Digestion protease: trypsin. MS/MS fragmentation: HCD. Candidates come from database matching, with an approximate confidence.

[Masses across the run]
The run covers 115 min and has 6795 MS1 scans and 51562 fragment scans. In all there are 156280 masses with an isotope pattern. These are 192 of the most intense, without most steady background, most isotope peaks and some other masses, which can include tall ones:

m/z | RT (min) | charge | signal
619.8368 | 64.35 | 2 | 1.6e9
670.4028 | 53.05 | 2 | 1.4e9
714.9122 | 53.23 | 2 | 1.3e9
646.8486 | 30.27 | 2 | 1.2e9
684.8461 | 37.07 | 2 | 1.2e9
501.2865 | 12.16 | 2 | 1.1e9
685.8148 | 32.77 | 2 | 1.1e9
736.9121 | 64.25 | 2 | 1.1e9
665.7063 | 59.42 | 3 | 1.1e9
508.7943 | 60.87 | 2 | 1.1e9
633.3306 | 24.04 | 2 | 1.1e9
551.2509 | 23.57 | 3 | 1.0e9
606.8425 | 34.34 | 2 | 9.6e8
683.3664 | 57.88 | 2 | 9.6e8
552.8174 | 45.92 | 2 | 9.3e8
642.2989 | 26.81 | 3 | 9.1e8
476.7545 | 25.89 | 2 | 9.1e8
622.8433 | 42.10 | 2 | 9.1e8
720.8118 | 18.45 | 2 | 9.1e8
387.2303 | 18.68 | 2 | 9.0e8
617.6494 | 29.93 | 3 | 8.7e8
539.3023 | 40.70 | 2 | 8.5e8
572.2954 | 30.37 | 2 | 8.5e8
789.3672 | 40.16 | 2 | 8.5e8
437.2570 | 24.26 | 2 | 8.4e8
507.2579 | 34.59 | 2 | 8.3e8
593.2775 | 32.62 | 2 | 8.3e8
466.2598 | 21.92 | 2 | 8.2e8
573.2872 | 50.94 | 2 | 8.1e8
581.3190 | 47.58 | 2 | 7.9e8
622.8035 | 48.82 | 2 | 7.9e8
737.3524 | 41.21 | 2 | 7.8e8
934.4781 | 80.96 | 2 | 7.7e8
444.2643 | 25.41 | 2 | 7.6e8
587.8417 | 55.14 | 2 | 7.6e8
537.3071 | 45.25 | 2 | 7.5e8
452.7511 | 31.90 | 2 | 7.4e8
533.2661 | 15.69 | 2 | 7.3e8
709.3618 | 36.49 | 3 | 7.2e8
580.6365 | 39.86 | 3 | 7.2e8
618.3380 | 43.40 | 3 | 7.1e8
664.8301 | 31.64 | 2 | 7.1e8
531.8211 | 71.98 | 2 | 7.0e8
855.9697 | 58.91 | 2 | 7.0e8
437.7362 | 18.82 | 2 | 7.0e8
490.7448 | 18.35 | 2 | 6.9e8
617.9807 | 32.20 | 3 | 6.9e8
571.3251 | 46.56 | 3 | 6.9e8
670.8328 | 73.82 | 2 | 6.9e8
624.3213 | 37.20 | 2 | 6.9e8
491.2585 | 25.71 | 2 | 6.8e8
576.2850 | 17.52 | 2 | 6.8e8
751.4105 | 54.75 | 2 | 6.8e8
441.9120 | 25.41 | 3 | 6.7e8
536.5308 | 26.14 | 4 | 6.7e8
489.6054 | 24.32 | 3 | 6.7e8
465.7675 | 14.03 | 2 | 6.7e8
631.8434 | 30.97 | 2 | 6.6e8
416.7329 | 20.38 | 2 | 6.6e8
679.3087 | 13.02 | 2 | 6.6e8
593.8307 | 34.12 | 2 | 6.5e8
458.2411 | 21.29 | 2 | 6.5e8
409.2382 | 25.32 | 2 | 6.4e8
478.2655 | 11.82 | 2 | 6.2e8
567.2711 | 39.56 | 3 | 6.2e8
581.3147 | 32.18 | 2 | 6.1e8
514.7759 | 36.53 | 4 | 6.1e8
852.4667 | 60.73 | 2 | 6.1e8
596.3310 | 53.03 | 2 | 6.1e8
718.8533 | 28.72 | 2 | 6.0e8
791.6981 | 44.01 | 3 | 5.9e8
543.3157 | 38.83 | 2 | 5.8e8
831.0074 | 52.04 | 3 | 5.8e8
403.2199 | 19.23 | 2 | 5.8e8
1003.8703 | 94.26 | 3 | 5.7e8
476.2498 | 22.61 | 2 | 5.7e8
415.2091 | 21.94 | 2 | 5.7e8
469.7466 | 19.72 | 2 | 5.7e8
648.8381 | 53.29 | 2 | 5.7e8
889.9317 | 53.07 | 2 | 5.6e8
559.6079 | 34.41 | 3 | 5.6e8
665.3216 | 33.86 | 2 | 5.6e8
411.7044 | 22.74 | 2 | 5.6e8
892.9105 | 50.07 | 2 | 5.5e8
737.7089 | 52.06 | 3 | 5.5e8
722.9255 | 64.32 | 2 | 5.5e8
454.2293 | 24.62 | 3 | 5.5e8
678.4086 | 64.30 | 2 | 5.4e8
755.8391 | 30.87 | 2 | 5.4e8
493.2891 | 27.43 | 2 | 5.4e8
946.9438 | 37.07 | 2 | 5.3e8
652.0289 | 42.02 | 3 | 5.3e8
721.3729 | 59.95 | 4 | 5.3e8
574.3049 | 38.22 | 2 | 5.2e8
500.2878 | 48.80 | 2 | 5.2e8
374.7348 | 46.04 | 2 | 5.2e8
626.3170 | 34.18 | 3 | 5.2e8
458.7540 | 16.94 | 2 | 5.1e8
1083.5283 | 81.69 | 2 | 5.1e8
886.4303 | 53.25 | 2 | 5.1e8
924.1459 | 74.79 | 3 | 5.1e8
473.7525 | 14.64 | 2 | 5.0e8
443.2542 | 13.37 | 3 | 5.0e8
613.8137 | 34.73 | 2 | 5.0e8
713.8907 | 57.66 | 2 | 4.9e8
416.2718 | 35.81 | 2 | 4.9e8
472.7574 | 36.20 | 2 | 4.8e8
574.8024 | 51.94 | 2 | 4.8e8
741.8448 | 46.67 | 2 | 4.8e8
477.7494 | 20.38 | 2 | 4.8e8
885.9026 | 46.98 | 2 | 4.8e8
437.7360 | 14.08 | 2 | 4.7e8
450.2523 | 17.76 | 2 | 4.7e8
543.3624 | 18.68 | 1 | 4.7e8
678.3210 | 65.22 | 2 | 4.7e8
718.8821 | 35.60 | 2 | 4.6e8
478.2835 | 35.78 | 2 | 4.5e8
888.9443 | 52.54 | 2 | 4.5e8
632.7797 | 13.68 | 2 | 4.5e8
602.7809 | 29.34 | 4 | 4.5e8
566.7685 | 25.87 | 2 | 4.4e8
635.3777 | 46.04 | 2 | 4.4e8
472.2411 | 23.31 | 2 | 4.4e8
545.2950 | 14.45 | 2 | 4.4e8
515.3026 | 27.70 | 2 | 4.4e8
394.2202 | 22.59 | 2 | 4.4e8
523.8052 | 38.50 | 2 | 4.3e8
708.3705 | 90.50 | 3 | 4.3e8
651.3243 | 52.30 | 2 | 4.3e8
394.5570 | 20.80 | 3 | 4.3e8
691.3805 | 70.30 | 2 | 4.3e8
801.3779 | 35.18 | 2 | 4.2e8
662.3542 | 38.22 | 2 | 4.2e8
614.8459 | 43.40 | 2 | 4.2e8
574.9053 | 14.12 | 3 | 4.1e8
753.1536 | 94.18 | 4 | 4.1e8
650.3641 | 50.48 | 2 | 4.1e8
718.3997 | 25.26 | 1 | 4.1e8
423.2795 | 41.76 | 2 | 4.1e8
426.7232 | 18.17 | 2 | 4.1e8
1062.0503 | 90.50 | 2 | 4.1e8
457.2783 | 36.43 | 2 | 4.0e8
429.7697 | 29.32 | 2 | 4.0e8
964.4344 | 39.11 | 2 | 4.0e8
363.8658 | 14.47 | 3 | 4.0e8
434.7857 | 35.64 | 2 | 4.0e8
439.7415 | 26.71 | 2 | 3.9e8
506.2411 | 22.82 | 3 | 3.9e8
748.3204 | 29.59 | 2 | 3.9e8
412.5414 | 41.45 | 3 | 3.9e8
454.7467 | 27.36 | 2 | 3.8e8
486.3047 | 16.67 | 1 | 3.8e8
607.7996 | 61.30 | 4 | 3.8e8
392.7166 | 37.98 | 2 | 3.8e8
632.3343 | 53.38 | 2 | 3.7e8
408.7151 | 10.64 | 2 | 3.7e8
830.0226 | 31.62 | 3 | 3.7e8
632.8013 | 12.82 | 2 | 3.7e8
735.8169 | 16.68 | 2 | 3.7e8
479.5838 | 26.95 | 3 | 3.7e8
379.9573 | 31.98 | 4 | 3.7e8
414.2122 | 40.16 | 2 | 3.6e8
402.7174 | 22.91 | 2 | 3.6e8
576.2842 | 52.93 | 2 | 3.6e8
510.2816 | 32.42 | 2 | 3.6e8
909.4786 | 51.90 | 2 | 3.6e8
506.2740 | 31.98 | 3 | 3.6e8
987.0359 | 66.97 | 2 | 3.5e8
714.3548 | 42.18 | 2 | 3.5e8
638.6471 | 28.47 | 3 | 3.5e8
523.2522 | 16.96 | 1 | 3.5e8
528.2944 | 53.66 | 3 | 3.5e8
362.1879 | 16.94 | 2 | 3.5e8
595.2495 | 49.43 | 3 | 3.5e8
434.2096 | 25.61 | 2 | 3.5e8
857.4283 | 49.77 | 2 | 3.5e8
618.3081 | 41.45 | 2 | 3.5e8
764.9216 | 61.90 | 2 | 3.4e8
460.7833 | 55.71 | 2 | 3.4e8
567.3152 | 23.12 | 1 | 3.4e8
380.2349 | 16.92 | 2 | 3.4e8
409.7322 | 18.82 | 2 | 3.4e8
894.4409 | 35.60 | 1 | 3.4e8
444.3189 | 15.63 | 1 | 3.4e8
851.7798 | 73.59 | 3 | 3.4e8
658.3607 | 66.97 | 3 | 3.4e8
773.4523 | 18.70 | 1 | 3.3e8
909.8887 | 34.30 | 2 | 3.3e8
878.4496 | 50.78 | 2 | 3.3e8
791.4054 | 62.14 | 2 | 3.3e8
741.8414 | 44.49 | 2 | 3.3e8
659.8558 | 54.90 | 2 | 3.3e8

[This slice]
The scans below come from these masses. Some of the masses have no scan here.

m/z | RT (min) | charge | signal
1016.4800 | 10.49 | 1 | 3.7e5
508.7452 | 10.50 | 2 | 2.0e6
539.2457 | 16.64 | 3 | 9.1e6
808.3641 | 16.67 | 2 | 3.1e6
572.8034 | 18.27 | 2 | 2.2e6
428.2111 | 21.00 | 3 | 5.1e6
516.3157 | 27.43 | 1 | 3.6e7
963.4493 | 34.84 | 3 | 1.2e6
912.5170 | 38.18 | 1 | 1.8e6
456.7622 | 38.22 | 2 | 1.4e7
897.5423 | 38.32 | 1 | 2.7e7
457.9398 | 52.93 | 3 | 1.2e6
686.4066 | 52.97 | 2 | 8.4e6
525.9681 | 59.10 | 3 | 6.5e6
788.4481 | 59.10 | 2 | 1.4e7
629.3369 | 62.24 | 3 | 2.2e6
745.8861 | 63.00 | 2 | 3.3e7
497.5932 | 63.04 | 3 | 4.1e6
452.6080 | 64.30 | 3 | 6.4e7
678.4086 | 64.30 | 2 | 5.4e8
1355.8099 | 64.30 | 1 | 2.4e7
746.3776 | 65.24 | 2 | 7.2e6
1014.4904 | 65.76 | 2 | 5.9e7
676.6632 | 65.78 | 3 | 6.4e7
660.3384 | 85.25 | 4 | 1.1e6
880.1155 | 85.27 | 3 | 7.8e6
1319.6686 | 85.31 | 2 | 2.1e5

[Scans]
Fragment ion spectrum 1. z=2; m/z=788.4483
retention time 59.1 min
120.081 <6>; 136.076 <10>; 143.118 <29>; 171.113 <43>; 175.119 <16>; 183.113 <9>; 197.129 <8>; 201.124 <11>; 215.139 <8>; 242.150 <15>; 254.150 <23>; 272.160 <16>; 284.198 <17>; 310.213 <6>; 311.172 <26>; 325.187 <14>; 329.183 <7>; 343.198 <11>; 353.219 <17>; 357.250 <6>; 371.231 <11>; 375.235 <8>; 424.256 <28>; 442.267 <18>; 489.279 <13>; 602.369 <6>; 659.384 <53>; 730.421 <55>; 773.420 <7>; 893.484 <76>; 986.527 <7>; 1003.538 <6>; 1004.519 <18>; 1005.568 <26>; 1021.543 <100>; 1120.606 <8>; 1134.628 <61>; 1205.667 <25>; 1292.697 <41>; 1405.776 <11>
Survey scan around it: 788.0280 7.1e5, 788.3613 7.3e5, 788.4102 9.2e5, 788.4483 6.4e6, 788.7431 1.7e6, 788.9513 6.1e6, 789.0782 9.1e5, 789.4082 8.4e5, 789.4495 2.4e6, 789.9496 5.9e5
Top candidate: AVLSAIQYAGLNSLR
Probability: 99%
Other candidates: none found
Fragment ions:
- y_9, 1021.543
- y_8, 893.484
- y_10, 1134.628
- y_7, 730.421
- y_6, 659.384
- b_2, 171.113
- y_12, 1292.697
- a_2, 143.118
- b_5-H2O, 424.256
- y_11, 1205.667
- internal LSA-H2O, 254.150
- b_5, 442.267
- y_9-NH3, 1004.519
- b_4-H2O, 353.219
- b_3, 284.198
- y_1, 175.119
- internal LSA, 272.160
- internal IQ, 242.150
- y_4, 489.279
- y_13, 1405.776
- internal LS, 201.124
- b_4, 371.231
- Imm-Y, 136.076
- internal LS-H2O, 183.113
- y_3, 375.235
- y_9-H2O, 1003.538

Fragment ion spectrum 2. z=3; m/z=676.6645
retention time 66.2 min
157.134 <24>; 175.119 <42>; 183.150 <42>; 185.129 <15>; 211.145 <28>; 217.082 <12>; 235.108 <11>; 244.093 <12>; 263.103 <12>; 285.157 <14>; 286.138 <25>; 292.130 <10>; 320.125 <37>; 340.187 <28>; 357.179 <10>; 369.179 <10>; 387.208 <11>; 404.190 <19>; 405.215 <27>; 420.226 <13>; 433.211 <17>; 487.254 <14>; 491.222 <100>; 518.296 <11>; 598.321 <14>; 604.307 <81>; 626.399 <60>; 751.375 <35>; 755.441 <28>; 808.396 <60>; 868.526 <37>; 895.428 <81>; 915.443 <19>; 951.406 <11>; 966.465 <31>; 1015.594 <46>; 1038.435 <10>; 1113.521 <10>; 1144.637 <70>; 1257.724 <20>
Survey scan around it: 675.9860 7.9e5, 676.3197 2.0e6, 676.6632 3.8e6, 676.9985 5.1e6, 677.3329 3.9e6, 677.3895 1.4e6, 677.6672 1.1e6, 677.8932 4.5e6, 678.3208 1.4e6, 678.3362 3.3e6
Top candidate: ALQDGLTTDFASGFISNDR
Probability: 99%
Other candidates: none found
Fragment ions:
- y_4, 491.222
- y_5, 604.307
- y_8, 895.428
- y_7, 808.396
- y_1, 175.119
- y_6, 751.375
- y_9, 966.465
- internal SGFI, 405.215
- internal DGL, 286.138
- a_2, 157.134
- y_3, 404.190
- b_9, 915.443
- b_2, 185.129
- b_6, 598.321
- internal TD, 217.082
- internal QD, 244.093
- internal DF, 263.103
- internal DF-CO, 235.108
- internal SGF, 292.130
- internal LQD, 357.179

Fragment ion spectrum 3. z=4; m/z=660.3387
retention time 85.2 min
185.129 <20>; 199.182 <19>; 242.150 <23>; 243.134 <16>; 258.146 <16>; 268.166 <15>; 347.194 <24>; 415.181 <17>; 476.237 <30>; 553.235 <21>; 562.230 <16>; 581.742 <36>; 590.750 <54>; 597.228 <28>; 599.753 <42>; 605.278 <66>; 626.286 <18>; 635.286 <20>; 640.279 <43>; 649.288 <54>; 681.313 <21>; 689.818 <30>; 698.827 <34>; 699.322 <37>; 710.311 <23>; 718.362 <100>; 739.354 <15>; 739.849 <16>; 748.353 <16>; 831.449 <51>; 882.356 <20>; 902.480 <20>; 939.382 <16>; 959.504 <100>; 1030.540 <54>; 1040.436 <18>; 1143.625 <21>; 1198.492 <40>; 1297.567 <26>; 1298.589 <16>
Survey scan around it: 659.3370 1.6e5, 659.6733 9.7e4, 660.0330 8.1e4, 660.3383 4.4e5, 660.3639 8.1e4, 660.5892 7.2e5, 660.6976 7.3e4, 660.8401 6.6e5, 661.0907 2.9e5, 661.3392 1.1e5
Top candidate: SQDHEIGDGTTGVVVLAGALLEEAEK
Probability: 99%
Other candidates: none found
Fragment ions:
- y_9, 959.504
- y_6, 718.362
- y_5, 605.278
- y_10, 1030.540
- b_13^2+, 649.288
- b_12-H2O^2+, 590.750
- y_7, 831.449
- b_13-H2O^2+, 640.279
- b_12^2+, 599.753
- b_12, 1198.492
- b_14^2+, 698.827
- y_4, 476.237
- b_14-H2O^2+, 689.818
- b_5, 597.228
- b_13, 1297.567
- y_3, 347.194
- internal LAG, 242.150
- b_6, 710.311
- y_11, 1143.625
- y_8, 902.480
- internal LA, 185.129
- b_8, 882.356
- b_10, 1040.436
- internal EIGD, 415.181
- internal EI, 243.134
- b_11-H2O^2+, 562.230
- y_2-H2O, 258.146
- b_9, 939.382
- b_15-NH3^2+, 739.849
- b_15^2+, 748.353
- b_15-H2O^2+, 739.354

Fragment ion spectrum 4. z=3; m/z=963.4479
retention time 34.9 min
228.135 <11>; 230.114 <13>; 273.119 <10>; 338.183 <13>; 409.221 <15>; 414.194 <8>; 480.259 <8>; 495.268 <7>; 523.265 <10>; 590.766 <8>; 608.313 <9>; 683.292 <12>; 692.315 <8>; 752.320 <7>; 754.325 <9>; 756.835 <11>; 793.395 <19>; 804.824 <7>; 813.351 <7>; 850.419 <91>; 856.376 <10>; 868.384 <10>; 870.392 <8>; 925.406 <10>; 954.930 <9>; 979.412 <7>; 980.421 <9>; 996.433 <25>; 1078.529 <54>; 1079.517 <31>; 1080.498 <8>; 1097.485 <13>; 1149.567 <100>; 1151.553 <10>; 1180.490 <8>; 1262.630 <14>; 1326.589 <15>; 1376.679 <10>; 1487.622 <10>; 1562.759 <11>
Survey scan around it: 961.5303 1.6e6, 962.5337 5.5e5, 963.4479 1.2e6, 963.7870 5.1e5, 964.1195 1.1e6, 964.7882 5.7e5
Top candidate: TGNIHC(+57.02)ANGATTQGENIADLGGQQAAYR
Probability: 99%
Other candidates: none found
Fragment ions:
- y_11, 1149.567
- y_8, 850.419
- y_10, 1078.529
- b_10, 996.433
- y_7, 793.395
- y_3, 409.221
- b_13, 1326.589
- internal TQ, 230.114
- b_11, 1097.485
- y_2, 338.183
- b_6, 683.292
- b_15^2+, 756.835
- internal NI, 228.135
- y_15, 1562.759
- b_3, 273.119
- b_8, 868.384
- y_13, 1376.679
- b_9, 925.406
- b_5, 523.265
- b_7, 754.325
- y_5, 608.313
- b_17^2+, 870.392
- b_12-H2O^2+, 590.766
- b_14^2+, 692.315
- y_4, 480.259
- a_5, 495.268
- b_10-NH3, 979.412

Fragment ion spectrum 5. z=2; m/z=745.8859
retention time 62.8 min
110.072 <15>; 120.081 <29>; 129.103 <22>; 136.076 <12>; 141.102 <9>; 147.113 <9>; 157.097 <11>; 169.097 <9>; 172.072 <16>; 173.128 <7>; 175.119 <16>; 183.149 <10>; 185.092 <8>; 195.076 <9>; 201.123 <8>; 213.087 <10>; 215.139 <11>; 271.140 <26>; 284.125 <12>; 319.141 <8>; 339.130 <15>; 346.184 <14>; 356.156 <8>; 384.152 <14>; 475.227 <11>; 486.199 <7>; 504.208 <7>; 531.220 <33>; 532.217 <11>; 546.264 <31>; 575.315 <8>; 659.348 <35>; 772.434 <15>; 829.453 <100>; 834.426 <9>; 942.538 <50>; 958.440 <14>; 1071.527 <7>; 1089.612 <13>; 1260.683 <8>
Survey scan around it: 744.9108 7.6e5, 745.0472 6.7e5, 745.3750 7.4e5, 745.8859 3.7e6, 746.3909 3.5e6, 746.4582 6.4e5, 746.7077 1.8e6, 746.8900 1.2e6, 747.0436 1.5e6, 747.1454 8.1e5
Top candidate: ETGNFLGLLAENGR
Probability: 99%
Other candidates: none found
Fragment ions:
- y_8, 829.453
- y_9, 942.538
- y_6, 659.348
- b_5-H2O, 531.220
- y_5, 546.264
- Imm-F, 120.081
- internal GN, 172.072
- y_1, 175.119
- y_7, 772.434
- y_3, 346.184
- b_4-H2O, 384.152
- y_10, 1089.612
- y_4, 475.227
- b_2-H2O, 213.087
- internal GNF, 319.141

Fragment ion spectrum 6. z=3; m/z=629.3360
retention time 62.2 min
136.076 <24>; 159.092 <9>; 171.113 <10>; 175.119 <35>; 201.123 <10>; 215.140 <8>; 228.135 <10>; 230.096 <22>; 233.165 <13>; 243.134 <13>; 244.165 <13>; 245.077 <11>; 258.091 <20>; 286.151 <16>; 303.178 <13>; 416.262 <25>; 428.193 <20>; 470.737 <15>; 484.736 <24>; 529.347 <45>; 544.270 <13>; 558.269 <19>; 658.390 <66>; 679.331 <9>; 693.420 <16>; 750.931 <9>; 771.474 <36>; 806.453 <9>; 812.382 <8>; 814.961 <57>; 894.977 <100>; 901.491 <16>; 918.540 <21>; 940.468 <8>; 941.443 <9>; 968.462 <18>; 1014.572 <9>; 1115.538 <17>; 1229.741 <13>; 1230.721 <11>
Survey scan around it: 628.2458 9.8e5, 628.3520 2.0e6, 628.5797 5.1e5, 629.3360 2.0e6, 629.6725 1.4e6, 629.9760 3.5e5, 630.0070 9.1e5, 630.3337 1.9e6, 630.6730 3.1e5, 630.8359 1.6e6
Top candidate: PC(+57.02)QDRPTLFLEIIQR
Probability: 99%
Other candidates: none found
Fragment ions:
- y_14^2+, 894.977
- y_5, 658.390
- y_13^2+, 814.961
- y_4, 529.347
- y_6, 771.474
- y_1, 175.119
- y_3, 416.262
- b_8^2+, 484.736
- a_2, 230.096
- y_7, 918.540
- b_7^2+, 428.193
- b_2, 258.091
- b_9^2+, 558.269
- b_8, 968.462
- b_9, 1115.538
- y_2-NH3, 286.151
- y_11^2+, 693.420
- y_2, 303.178
- internal LE, 243.134
- b_11^2+, 679.331
- y_13-NH3^2+, 806.453
- y_12^2+, 750.931
- internal TL, 215.140
- a_8, 940.468

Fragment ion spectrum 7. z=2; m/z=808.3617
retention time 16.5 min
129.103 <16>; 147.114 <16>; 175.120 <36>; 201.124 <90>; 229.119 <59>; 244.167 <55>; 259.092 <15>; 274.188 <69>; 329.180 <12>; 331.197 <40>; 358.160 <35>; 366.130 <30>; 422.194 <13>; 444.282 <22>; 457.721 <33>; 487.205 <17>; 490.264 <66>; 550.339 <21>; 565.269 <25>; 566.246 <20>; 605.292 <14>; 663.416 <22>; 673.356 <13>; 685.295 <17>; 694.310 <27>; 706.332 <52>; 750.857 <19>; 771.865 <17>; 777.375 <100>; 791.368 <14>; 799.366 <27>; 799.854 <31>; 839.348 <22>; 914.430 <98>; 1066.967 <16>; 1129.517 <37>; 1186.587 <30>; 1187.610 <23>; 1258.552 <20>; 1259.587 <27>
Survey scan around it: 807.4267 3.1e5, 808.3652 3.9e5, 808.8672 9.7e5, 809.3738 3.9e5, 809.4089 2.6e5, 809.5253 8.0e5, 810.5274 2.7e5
Top candidate: DLEESQHATDSEVR
Probability: 90%
Other candidates: none found
Fragment ions:
- y_7, 777.375
- y_8, 914.430
- a_2, 201.124
- y_2, 274.188
- y_4, 490.264
- b_2, 229.119
- y_6, 706.332
- y_10, 1129.517
- y_1, 175.120
- b_3, 358.160
- y_8^2+, 457.721
- precursor-NH3^2+, 799.854
- y_12^2+, 694.310
- precursor-H2O^2+, 799.366
- y_10^2+, 565.269
- b_7, 839.348
- y_11, 1258.552
- y_13^2+, 750.857
- y_12-H2O^2+, 685.295
- b_4, 487.205
- internal EE, 259.092
- y_5, 605.292

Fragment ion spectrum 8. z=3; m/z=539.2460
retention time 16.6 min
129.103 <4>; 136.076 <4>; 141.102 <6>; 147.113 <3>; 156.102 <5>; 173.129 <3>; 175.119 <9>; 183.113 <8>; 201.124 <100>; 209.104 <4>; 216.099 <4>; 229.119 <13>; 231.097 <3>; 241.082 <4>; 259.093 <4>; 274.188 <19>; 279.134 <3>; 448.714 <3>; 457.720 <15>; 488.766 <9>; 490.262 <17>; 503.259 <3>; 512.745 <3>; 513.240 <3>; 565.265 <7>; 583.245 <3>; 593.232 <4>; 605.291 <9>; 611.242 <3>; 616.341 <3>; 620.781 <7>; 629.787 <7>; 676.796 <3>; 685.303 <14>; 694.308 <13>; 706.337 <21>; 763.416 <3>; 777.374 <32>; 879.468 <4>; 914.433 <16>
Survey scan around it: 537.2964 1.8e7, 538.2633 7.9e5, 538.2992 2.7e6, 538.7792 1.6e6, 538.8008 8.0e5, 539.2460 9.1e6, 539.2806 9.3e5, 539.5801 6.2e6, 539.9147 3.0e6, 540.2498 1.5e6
The same neutral mass as scan 7, at another charge and at about the same time. The peaks in common include that scan's y_4, y_5, y_6, y_7, y_8, y_8^2+, y_10^2+ and y_12^2+.
Top candidate: DLEESQHATDSEVR
Probability: 99%
Other candidates: none found
Fragment ions:
- a_2, 201.124
- y_7, 777.374
- y_6, 706.337
- y_2, 274.188
- y_4, 490.262
- y_8, 914.433
- y_8^2+, 457.720
- y_12-H2O^2+, 685.303
- y_12^2+, 694.308
- b_2, 229.119
- y_5, 605.291
- y_1, 175.119
- y_10^2+, 565.265
- y_11^2+, 629.787
- y_11-H2O^2+, 620.781
- internal HA, 209.104
- internal SQ, 216.099
- internal EE-H2O, 241.082
- internal EE, 259.093
- internal EE-CO, 231.097
- y_9-H2O^2+, 512.745
- y_9-NH3^2+, 513.240
- y_8-H2O^2+, 448.714

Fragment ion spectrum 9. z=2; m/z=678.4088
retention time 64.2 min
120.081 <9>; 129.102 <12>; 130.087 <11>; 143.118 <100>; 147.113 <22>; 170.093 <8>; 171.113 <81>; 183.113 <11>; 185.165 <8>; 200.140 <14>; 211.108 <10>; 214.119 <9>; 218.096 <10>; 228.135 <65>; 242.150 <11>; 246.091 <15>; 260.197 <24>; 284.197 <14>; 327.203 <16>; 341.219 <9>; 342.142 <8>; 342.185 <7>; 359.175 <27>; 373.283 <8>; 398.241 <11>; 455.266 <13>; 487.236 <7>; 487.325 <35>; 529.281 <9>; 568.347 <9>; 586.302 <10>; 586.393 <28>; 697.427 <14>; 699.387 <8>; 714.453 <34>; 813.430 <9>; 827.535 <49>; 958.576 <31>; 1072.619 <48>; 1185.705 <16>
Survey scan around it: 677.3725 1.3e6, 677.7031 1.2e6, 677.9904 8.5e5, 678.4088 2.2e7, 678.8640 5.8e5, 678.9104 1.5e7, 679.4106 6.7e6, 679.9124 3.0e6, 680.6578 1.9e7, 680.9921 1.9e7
Top candidate: AVINMLQVNILK
Probability: 99%
Other candidates: none found
Fragment ions:
- a_2, 143.118
- b_2, 171.113
- internal IN, 228.135
- y_7, 827.535
- y_9, 1072.619
- y_4, 487.325
- y_6, 714.453
- y_8, 958.576
- y_5, 586.393
- internal INM, 359.175
- y_2, 260.197
- y_1, 147.113
- y_10, 1185.705
- internal VIN, 327.203
- internal NM, 246.091
- internal IN-CO, 200.140
- b_3, 284.197
- y_6-NH3, 697.427
- y_1-H2O, 129.102
- b_4, 398.241
- internal LQ, 242.150
- y_1-NH3, 130.087
- internal NM-CO, 218.096
- b_5, 529.281
- internal LQV, 341.219
- internal VN, 214.119
- y_3, 373.283
- internal NMLQ, 487.236

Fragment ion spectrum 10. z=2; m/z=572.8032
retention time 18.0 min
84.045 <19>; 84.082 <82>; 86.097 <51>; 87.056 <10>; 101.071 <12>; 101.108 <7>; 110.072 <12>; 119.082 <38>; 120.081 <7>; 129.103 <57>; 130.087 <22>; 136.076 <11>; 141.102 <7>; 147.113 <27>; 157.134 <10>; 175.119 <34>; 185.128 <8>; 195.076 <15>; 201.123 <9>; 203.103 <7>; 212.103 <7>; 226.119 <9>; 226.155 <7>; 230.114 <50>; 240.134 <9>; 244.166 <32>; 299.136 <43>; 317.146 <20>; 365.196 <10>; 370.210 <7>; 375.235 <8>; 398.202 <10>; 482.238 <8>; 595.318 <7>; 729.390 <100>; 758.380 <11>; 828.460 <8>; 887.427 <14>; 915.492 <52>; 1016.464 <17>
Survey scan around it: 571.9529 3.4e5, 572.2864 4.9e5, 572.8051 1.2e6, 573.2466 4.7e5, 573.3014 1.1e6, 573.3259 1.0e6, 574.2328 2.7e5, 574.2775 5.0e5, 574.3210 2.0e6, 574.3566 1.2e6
Top candidate: TQSVPQESLR
Probability: 99%
Other candidates: none found
Fragment ions:
- y_6, 729.390
- y_8, 915.492
- Imm-L/I, 86.097
- b_2, 230.114
- b_3-H2O, 299.136
- y_1, 175.119
- b_3, 317.146
- Imm-E-H2O, 84.045
- Imm-Q, 101.071
- b_4-H2O, 398.202
- y_6^2+, 365.196
- internal SL, 201.123
- internal PQ, 226.119
- y_7, 828.460
- y_3, 375.235
- b_2-H2O, 212.103

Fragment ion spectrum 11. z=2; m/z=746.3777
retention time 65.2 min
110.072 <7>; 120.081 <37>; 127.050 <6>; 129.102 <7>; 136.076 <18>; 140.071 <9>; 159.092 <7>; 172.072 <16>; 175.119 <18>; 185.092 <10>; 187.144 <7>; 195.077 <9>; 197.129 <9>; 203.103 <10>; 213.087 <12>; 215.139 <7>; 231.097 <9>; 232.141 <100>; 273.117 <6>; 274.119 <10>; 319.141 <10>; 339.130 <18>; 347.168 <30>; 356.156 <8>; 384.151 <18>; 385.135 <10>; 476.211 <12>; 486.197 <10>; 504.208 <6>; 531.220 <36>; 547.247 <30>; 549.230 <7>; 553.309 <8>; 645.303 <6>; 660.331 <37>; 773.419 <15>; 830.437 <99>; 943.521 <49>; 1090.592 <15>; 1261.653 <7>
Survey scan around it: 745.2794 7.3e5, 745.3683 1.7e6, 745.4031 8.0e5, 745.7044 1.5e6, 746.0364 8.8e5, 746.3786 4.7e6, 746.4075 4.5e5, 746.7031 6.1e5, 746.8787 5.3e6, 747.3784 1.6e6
Against scan 5, this peptide measures about 0.98 Da heavier. Recurring here: scan 5's y_1. Shifted by that mass: scan 5's y_3 to 347.168, y_4 to 476.211, y_5 to 547.247, y_6 to 660.331, y_7 to 773.419.
Top candidate: ETGNFLGLLAEN(+0.98)GR
Probability: 99%
Other candidates: none found
Fragment ions:
- y_2, 232.141
- y_8, 830.437
- y_9, 943.521
- y_6, 660.331
- Imm-F, 120.081
- b_5-H2O, 531.220
- y_5, 547.247
- y_3, 347.168
- b_4-H2O, 384.151
- y_1, 175.119
- internal GN, 172.072
- y_10, 1090.592
- y_7, 773.419
- y_4, 476.211
- b_2-H2O, 213.087
- internal GNF, 319.141
- b_4-NH3, 385.135
- a_2, 203.103
- b_2, 231.097
- b_5, 549.230
- y_12, 1261.653

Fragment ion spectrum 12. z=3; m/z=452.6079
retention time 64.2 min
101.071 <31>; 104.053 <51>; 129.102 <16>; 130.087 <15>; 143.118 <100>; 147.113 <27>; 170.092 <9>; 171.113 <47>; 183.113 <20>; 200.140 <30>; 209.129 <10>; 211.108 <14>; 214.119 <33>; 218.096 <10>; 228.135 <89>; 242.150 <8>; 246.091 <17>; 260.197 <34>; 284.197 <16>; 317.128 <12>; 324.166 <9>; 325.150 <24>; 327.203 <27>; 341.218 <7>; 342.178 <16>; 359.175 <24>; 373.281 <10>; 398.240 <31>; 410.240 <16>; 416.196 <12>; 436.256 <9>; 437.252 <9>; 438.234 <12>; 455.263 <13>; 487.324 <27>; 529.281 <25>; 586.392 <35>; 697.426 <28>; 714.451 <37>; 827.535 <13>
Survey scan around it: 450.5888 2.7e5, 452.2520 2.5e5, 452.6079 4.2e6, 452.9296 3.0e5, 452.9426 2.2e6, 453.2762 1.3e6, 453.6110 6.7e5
The same neutral mass as scan 9, in a different charge state and at about the same time. The peaks in common include scan 9's b_5, y_1, y_2, y_3, y_4, y_5, y_6 and y_7.
Top candidate: AVINMLQVNILK
Probability: 99%
Other candidates: none found
Fragment ions:
- a_2, 143.118
- internal IN, 228.135
- Imm-M, 104.053
- b_2, 171.113
- y_6, 714.451
- y_5, 586.392
- y_2, 260.197
- internal VN, 214.119
- b_4, 398.240
- Imm-Q, 101.071
- internal IN-CO, 200.140
- y_6-NH3, 697.426
- y_1, 147.113
- y_4, 487.324
- internal VIN, 327.203
- b_5, 529.281
- internal INM, 359.175
- internal NM, 246.091
- y_1-H2O, 129.102
- b_3, 284.197
- internal QVN, 342.178
- y_1-NH3, 130.087
- y_7, 827.535
- internal LQVN, 455.263
- y_3, 373.281
- internal NM-CO, 218.096
- internal LQ, 242.150
- internal LQV, 341.218

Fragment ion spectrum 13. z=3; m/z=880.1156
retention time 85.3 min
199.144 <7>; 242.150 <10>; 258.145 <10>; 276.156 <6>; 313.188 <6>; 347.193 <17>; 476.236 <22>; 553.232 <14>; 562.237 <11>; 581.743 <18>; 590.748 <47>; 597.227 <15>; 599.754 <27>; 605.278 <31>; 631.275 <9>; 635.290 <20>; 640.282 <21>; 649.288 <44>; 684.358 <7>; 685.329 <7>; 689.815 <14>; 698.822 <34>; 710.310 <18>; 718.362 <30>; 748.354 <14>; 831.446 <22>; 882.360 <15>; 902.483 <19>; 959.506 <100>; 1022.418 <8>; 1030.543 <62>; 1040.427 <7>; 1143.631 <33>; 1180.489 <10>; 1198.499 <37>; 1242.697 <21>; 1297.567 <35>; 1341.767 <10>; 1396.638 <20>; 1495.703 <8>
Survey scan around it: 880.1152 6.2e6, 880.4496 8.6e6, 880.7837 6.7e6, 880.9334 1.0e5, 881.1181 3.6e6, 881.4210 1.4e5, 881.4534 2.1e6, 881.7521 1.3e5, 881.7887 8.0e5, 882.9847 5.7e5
The same neutral mass as scan 3, in a different charge state and at about the same time. Recurring here: scan 3's y_4, y_5, y_6, y_7, y_8, y_9, y_10 and y_11.
Top candidate: SQDHEIGDGTTGVVVLAGALLEEAEK
Probability: 99%
Other candidates: none found
Fragment ions:
- y_9, 959.506
- y_10, 1030.543
- b_12-H2O^2+, 590.748
- b_13^2+, 649.288
- b_12, 1198.499
- b_13, 1297.567
- b_14^2+, 698.822
- y_11, 1143.631
- y_5, 605.278
- y_6, 718.362
- b_12^2+, 599.754
- y_7, 831.446
- y_4, 476.236
- y_12, 1242.697
- b_13-H2O^2+, 640.282
- b_14, 1396.638
- y_8, 902.483
- b_6, 710.310
- y_3, 347.193
- b_5, 597.227
- b_8, 882.360
- b_15^2+, 748.354
- b_14-H2O^2+, 689.815
- b_11-H2O^2+, 562.237
- b_12-H2O, 1180.489
- y_13, 1341.767
- y_2-H2O, 258.145
- internal LAG, 242.150
- b_15, 1495.703
- b_10-H2O, 1022.418
- b_10, 1040.427
- internal VV, 199.144
- internal LAGA, 313.188
- y_2, 276.156

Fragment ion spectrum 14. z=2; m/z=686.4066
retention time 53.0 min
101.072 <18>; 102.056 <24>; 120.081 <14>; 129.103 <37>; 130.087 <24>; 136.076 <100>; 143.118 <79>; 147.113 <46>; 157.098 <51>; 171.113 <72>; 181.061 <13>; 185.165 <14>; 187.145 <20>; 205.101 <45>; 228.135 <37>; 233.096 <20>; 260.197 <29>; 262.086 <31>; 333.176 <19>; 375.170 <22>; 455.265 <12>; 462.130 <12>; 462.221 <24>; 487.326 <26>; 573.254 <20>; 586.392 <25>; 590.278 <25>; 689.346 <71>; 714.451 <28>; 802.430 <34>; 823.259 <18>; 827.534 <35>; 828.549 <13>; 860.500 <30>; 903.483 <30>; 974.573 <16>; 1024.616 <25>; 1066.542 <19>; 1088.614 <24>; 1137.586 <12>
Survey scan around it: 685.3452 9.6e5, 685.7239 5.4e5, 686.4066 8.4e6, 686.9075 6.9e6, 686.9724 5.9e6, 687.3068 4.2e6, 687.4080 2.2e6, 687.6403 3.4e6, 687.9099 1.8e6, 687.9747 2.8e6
Relative to scan 9, the neutral mass is about 16.00 Da heavier. The peaks in common include that scan's b_2, y_1, y_2, y_4, y_5, y_6 and y_7. Shifted by that mass: that scan's y_8 to 974.573, y_9 to 1088.614.
Top candidate: AVINM(+15.99)LQVNILK
Probability: 99%
Other candidates: none found
Fragment ions:
- a_2, 143.118
- b_2, 171.113
- y_1, 147.113
- y_1-H2O, 129.103
- y_7, 827.534
- y_2, 260.197
- y_6, 714.451
- y_4, 487.326
- y_5, 586.392
- y_9-CH4SO, 1024.616
- y_1-NH3, 130.087
- y_9, 1088.614
- internal INM(+15.99), 375.170
- Imm-Q, 101.072
- y_8, 974.573
- internal LQVN, 455.265
Probably co-isolated: TMEGDC(+57.02)EVAYTIVQEGEK, 3+, precursor 686.97. Ions: b_2 233.096, y_3 333.176, y_4 462.221, y_5 590.278, y_6 689.346, y_7 802.430, b_7 823.259, y_8 903.483, y_9 1066.542, y_10 1137.586

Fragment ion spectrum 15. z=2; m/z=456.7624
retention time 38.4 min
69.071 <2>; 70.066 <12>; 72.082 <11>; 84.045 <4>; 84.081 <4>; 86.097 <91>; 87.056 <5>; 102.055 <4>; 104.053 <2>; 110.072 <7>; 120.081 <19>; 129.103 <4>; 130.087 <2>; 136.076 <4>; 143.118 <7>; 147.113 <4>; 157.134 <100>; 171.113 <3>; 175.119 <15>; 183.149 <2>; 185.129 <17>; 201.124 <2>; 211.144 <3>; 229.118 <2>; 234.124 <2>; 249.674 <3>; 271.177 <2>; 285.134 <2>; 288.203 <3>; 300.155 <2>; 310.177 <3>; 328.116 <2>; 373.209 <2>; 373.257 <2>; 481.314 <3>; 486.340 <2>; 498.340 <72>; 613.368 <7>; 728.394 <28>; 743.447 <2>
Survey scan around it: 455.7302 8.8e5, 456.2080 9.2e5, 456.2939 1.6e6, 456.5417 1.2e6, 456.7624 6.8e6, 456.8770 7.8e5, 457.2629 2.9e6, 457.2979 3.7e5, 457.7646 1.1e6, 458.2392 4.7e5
Top candidate: AIDDPLLR
Probability: 98%
Other candidates: none found
Fragment ions:
- a_2, 157.134
- Imm-L/I, 86.097
- y_4, 498.340
- y_6, 728.394
- b_2, 185.129
- y_1, 175.119
- Imm-P, 70.066
- y_5, 613.368
- y_4-NH3, 481.314
- y_2, 288.203
- y_4^2+, 249.674
- internal PL, 211.144
- internal PL-CO, 183.149
- y_2-NH3, 271.177
- internal DDP, 328.116
- internal ID, 229.118
- internal ID-CO, 201.124
- b_3, 300.155

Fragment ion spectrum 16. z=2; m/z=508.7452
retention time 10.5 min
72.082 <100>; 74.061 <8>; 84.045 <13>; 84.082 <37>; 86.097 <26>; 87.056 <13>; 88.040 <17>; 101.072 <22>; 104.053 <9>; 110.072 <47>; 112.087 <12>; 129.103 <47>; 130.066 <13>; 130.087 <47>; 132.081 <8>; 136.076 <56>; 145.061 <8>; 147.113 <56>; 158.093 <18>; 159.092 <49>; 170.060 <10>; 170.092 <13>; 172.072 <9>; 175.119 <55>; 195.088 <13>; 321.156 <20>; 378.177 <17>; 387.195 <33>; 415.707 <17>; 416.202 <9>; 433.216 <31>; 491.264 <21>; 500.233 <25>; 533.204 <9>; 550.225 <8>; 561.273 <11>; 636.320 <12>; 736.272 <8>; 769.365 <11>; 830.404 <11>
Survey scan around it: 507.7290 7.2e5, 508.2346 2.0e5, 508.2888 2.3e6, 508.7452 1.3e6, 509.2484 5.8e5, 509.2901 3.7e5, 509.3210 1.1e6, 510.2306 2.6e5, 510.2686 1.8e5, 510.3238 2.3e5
Top candidate: WGHDSTSVK
Probability: 99%
Other candidates: none found
Fragment ions:
- Imm-V, 72.082
- y_1, 147.113
- Imm-W, 159.092
- y_1-H2O, 129.103
- Imm-H, 110.072
- y_1-NH3, 130.087
- Imm-K-NH3, 84.082
- y_7^2+, 387.195
- precursor-NH3^2+, 500.233
- Imm-D, 88.040
- y_8^2+, 415.707
- internal GH, 195.088
- y_6, 636.320
- y_8, 830.404
- Imm-T, 74.061

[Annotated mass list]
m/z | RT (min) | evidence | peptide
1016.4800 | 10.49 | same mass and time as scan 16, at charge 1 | WGHDSTSVK
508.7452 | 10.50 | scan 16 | WGHDSTSVK
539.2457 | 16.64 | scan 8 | DLEESQHATDSEVR
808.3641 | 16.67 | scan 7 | DLEESQHATDSEVR
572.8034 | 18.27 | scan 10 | TQSVPQESLR
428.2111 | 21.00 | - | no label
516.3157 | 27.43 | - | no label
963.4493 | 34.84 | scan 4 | TGNIHC(+57.02)ANGATTQGENIADLGGQQAAYR
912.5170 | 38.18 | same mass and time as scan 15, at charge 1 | AIDDPLLR
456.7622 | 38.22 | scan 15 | AIDDPLLR
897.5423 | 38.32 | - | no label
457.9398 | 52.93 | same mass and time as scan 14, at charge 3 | AVINM(+15.99)LQVNILK
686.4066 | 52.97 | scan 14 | AVINM(+15.99)LQVNILK
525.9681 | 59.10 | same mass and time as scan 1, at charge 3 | AVLSAIQYAGLNSLR
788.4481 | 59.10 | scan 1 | AVLSAIQYAGLNSLR
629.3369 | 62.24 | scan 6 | PC(+57.02)QDRPTLFLEIIQR
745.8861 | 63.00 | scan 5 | ETGNFLGLLAENGR
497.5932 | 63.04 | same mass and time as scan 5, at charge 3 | ETGNFLGLLAENGR
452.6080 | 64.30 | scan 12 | AVINMLQVNILK
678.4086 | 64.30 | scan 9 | AVINMLQVNILK
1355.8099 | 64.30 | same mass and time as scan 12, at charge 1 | AVINMLQVNILK
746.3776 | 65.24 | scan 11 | ETGNFLGLLAEN(+0.98)GR
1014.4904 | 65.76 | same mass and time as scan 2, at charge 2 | ALQDGLTTDFASGFISNDR
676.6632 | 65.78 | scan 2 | ALQDGLTTDFASGFISNDR
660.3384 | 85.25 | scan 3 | SQDHEIGDGTTGVVVLAGALLEEAEK
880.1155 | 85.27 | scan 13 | SQDHEIGDGTTGVVVLAGALLEEAEK
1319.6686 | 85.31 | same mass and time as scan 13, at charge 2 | SQDHEIGDGTTGVVVLAGALLEEAEK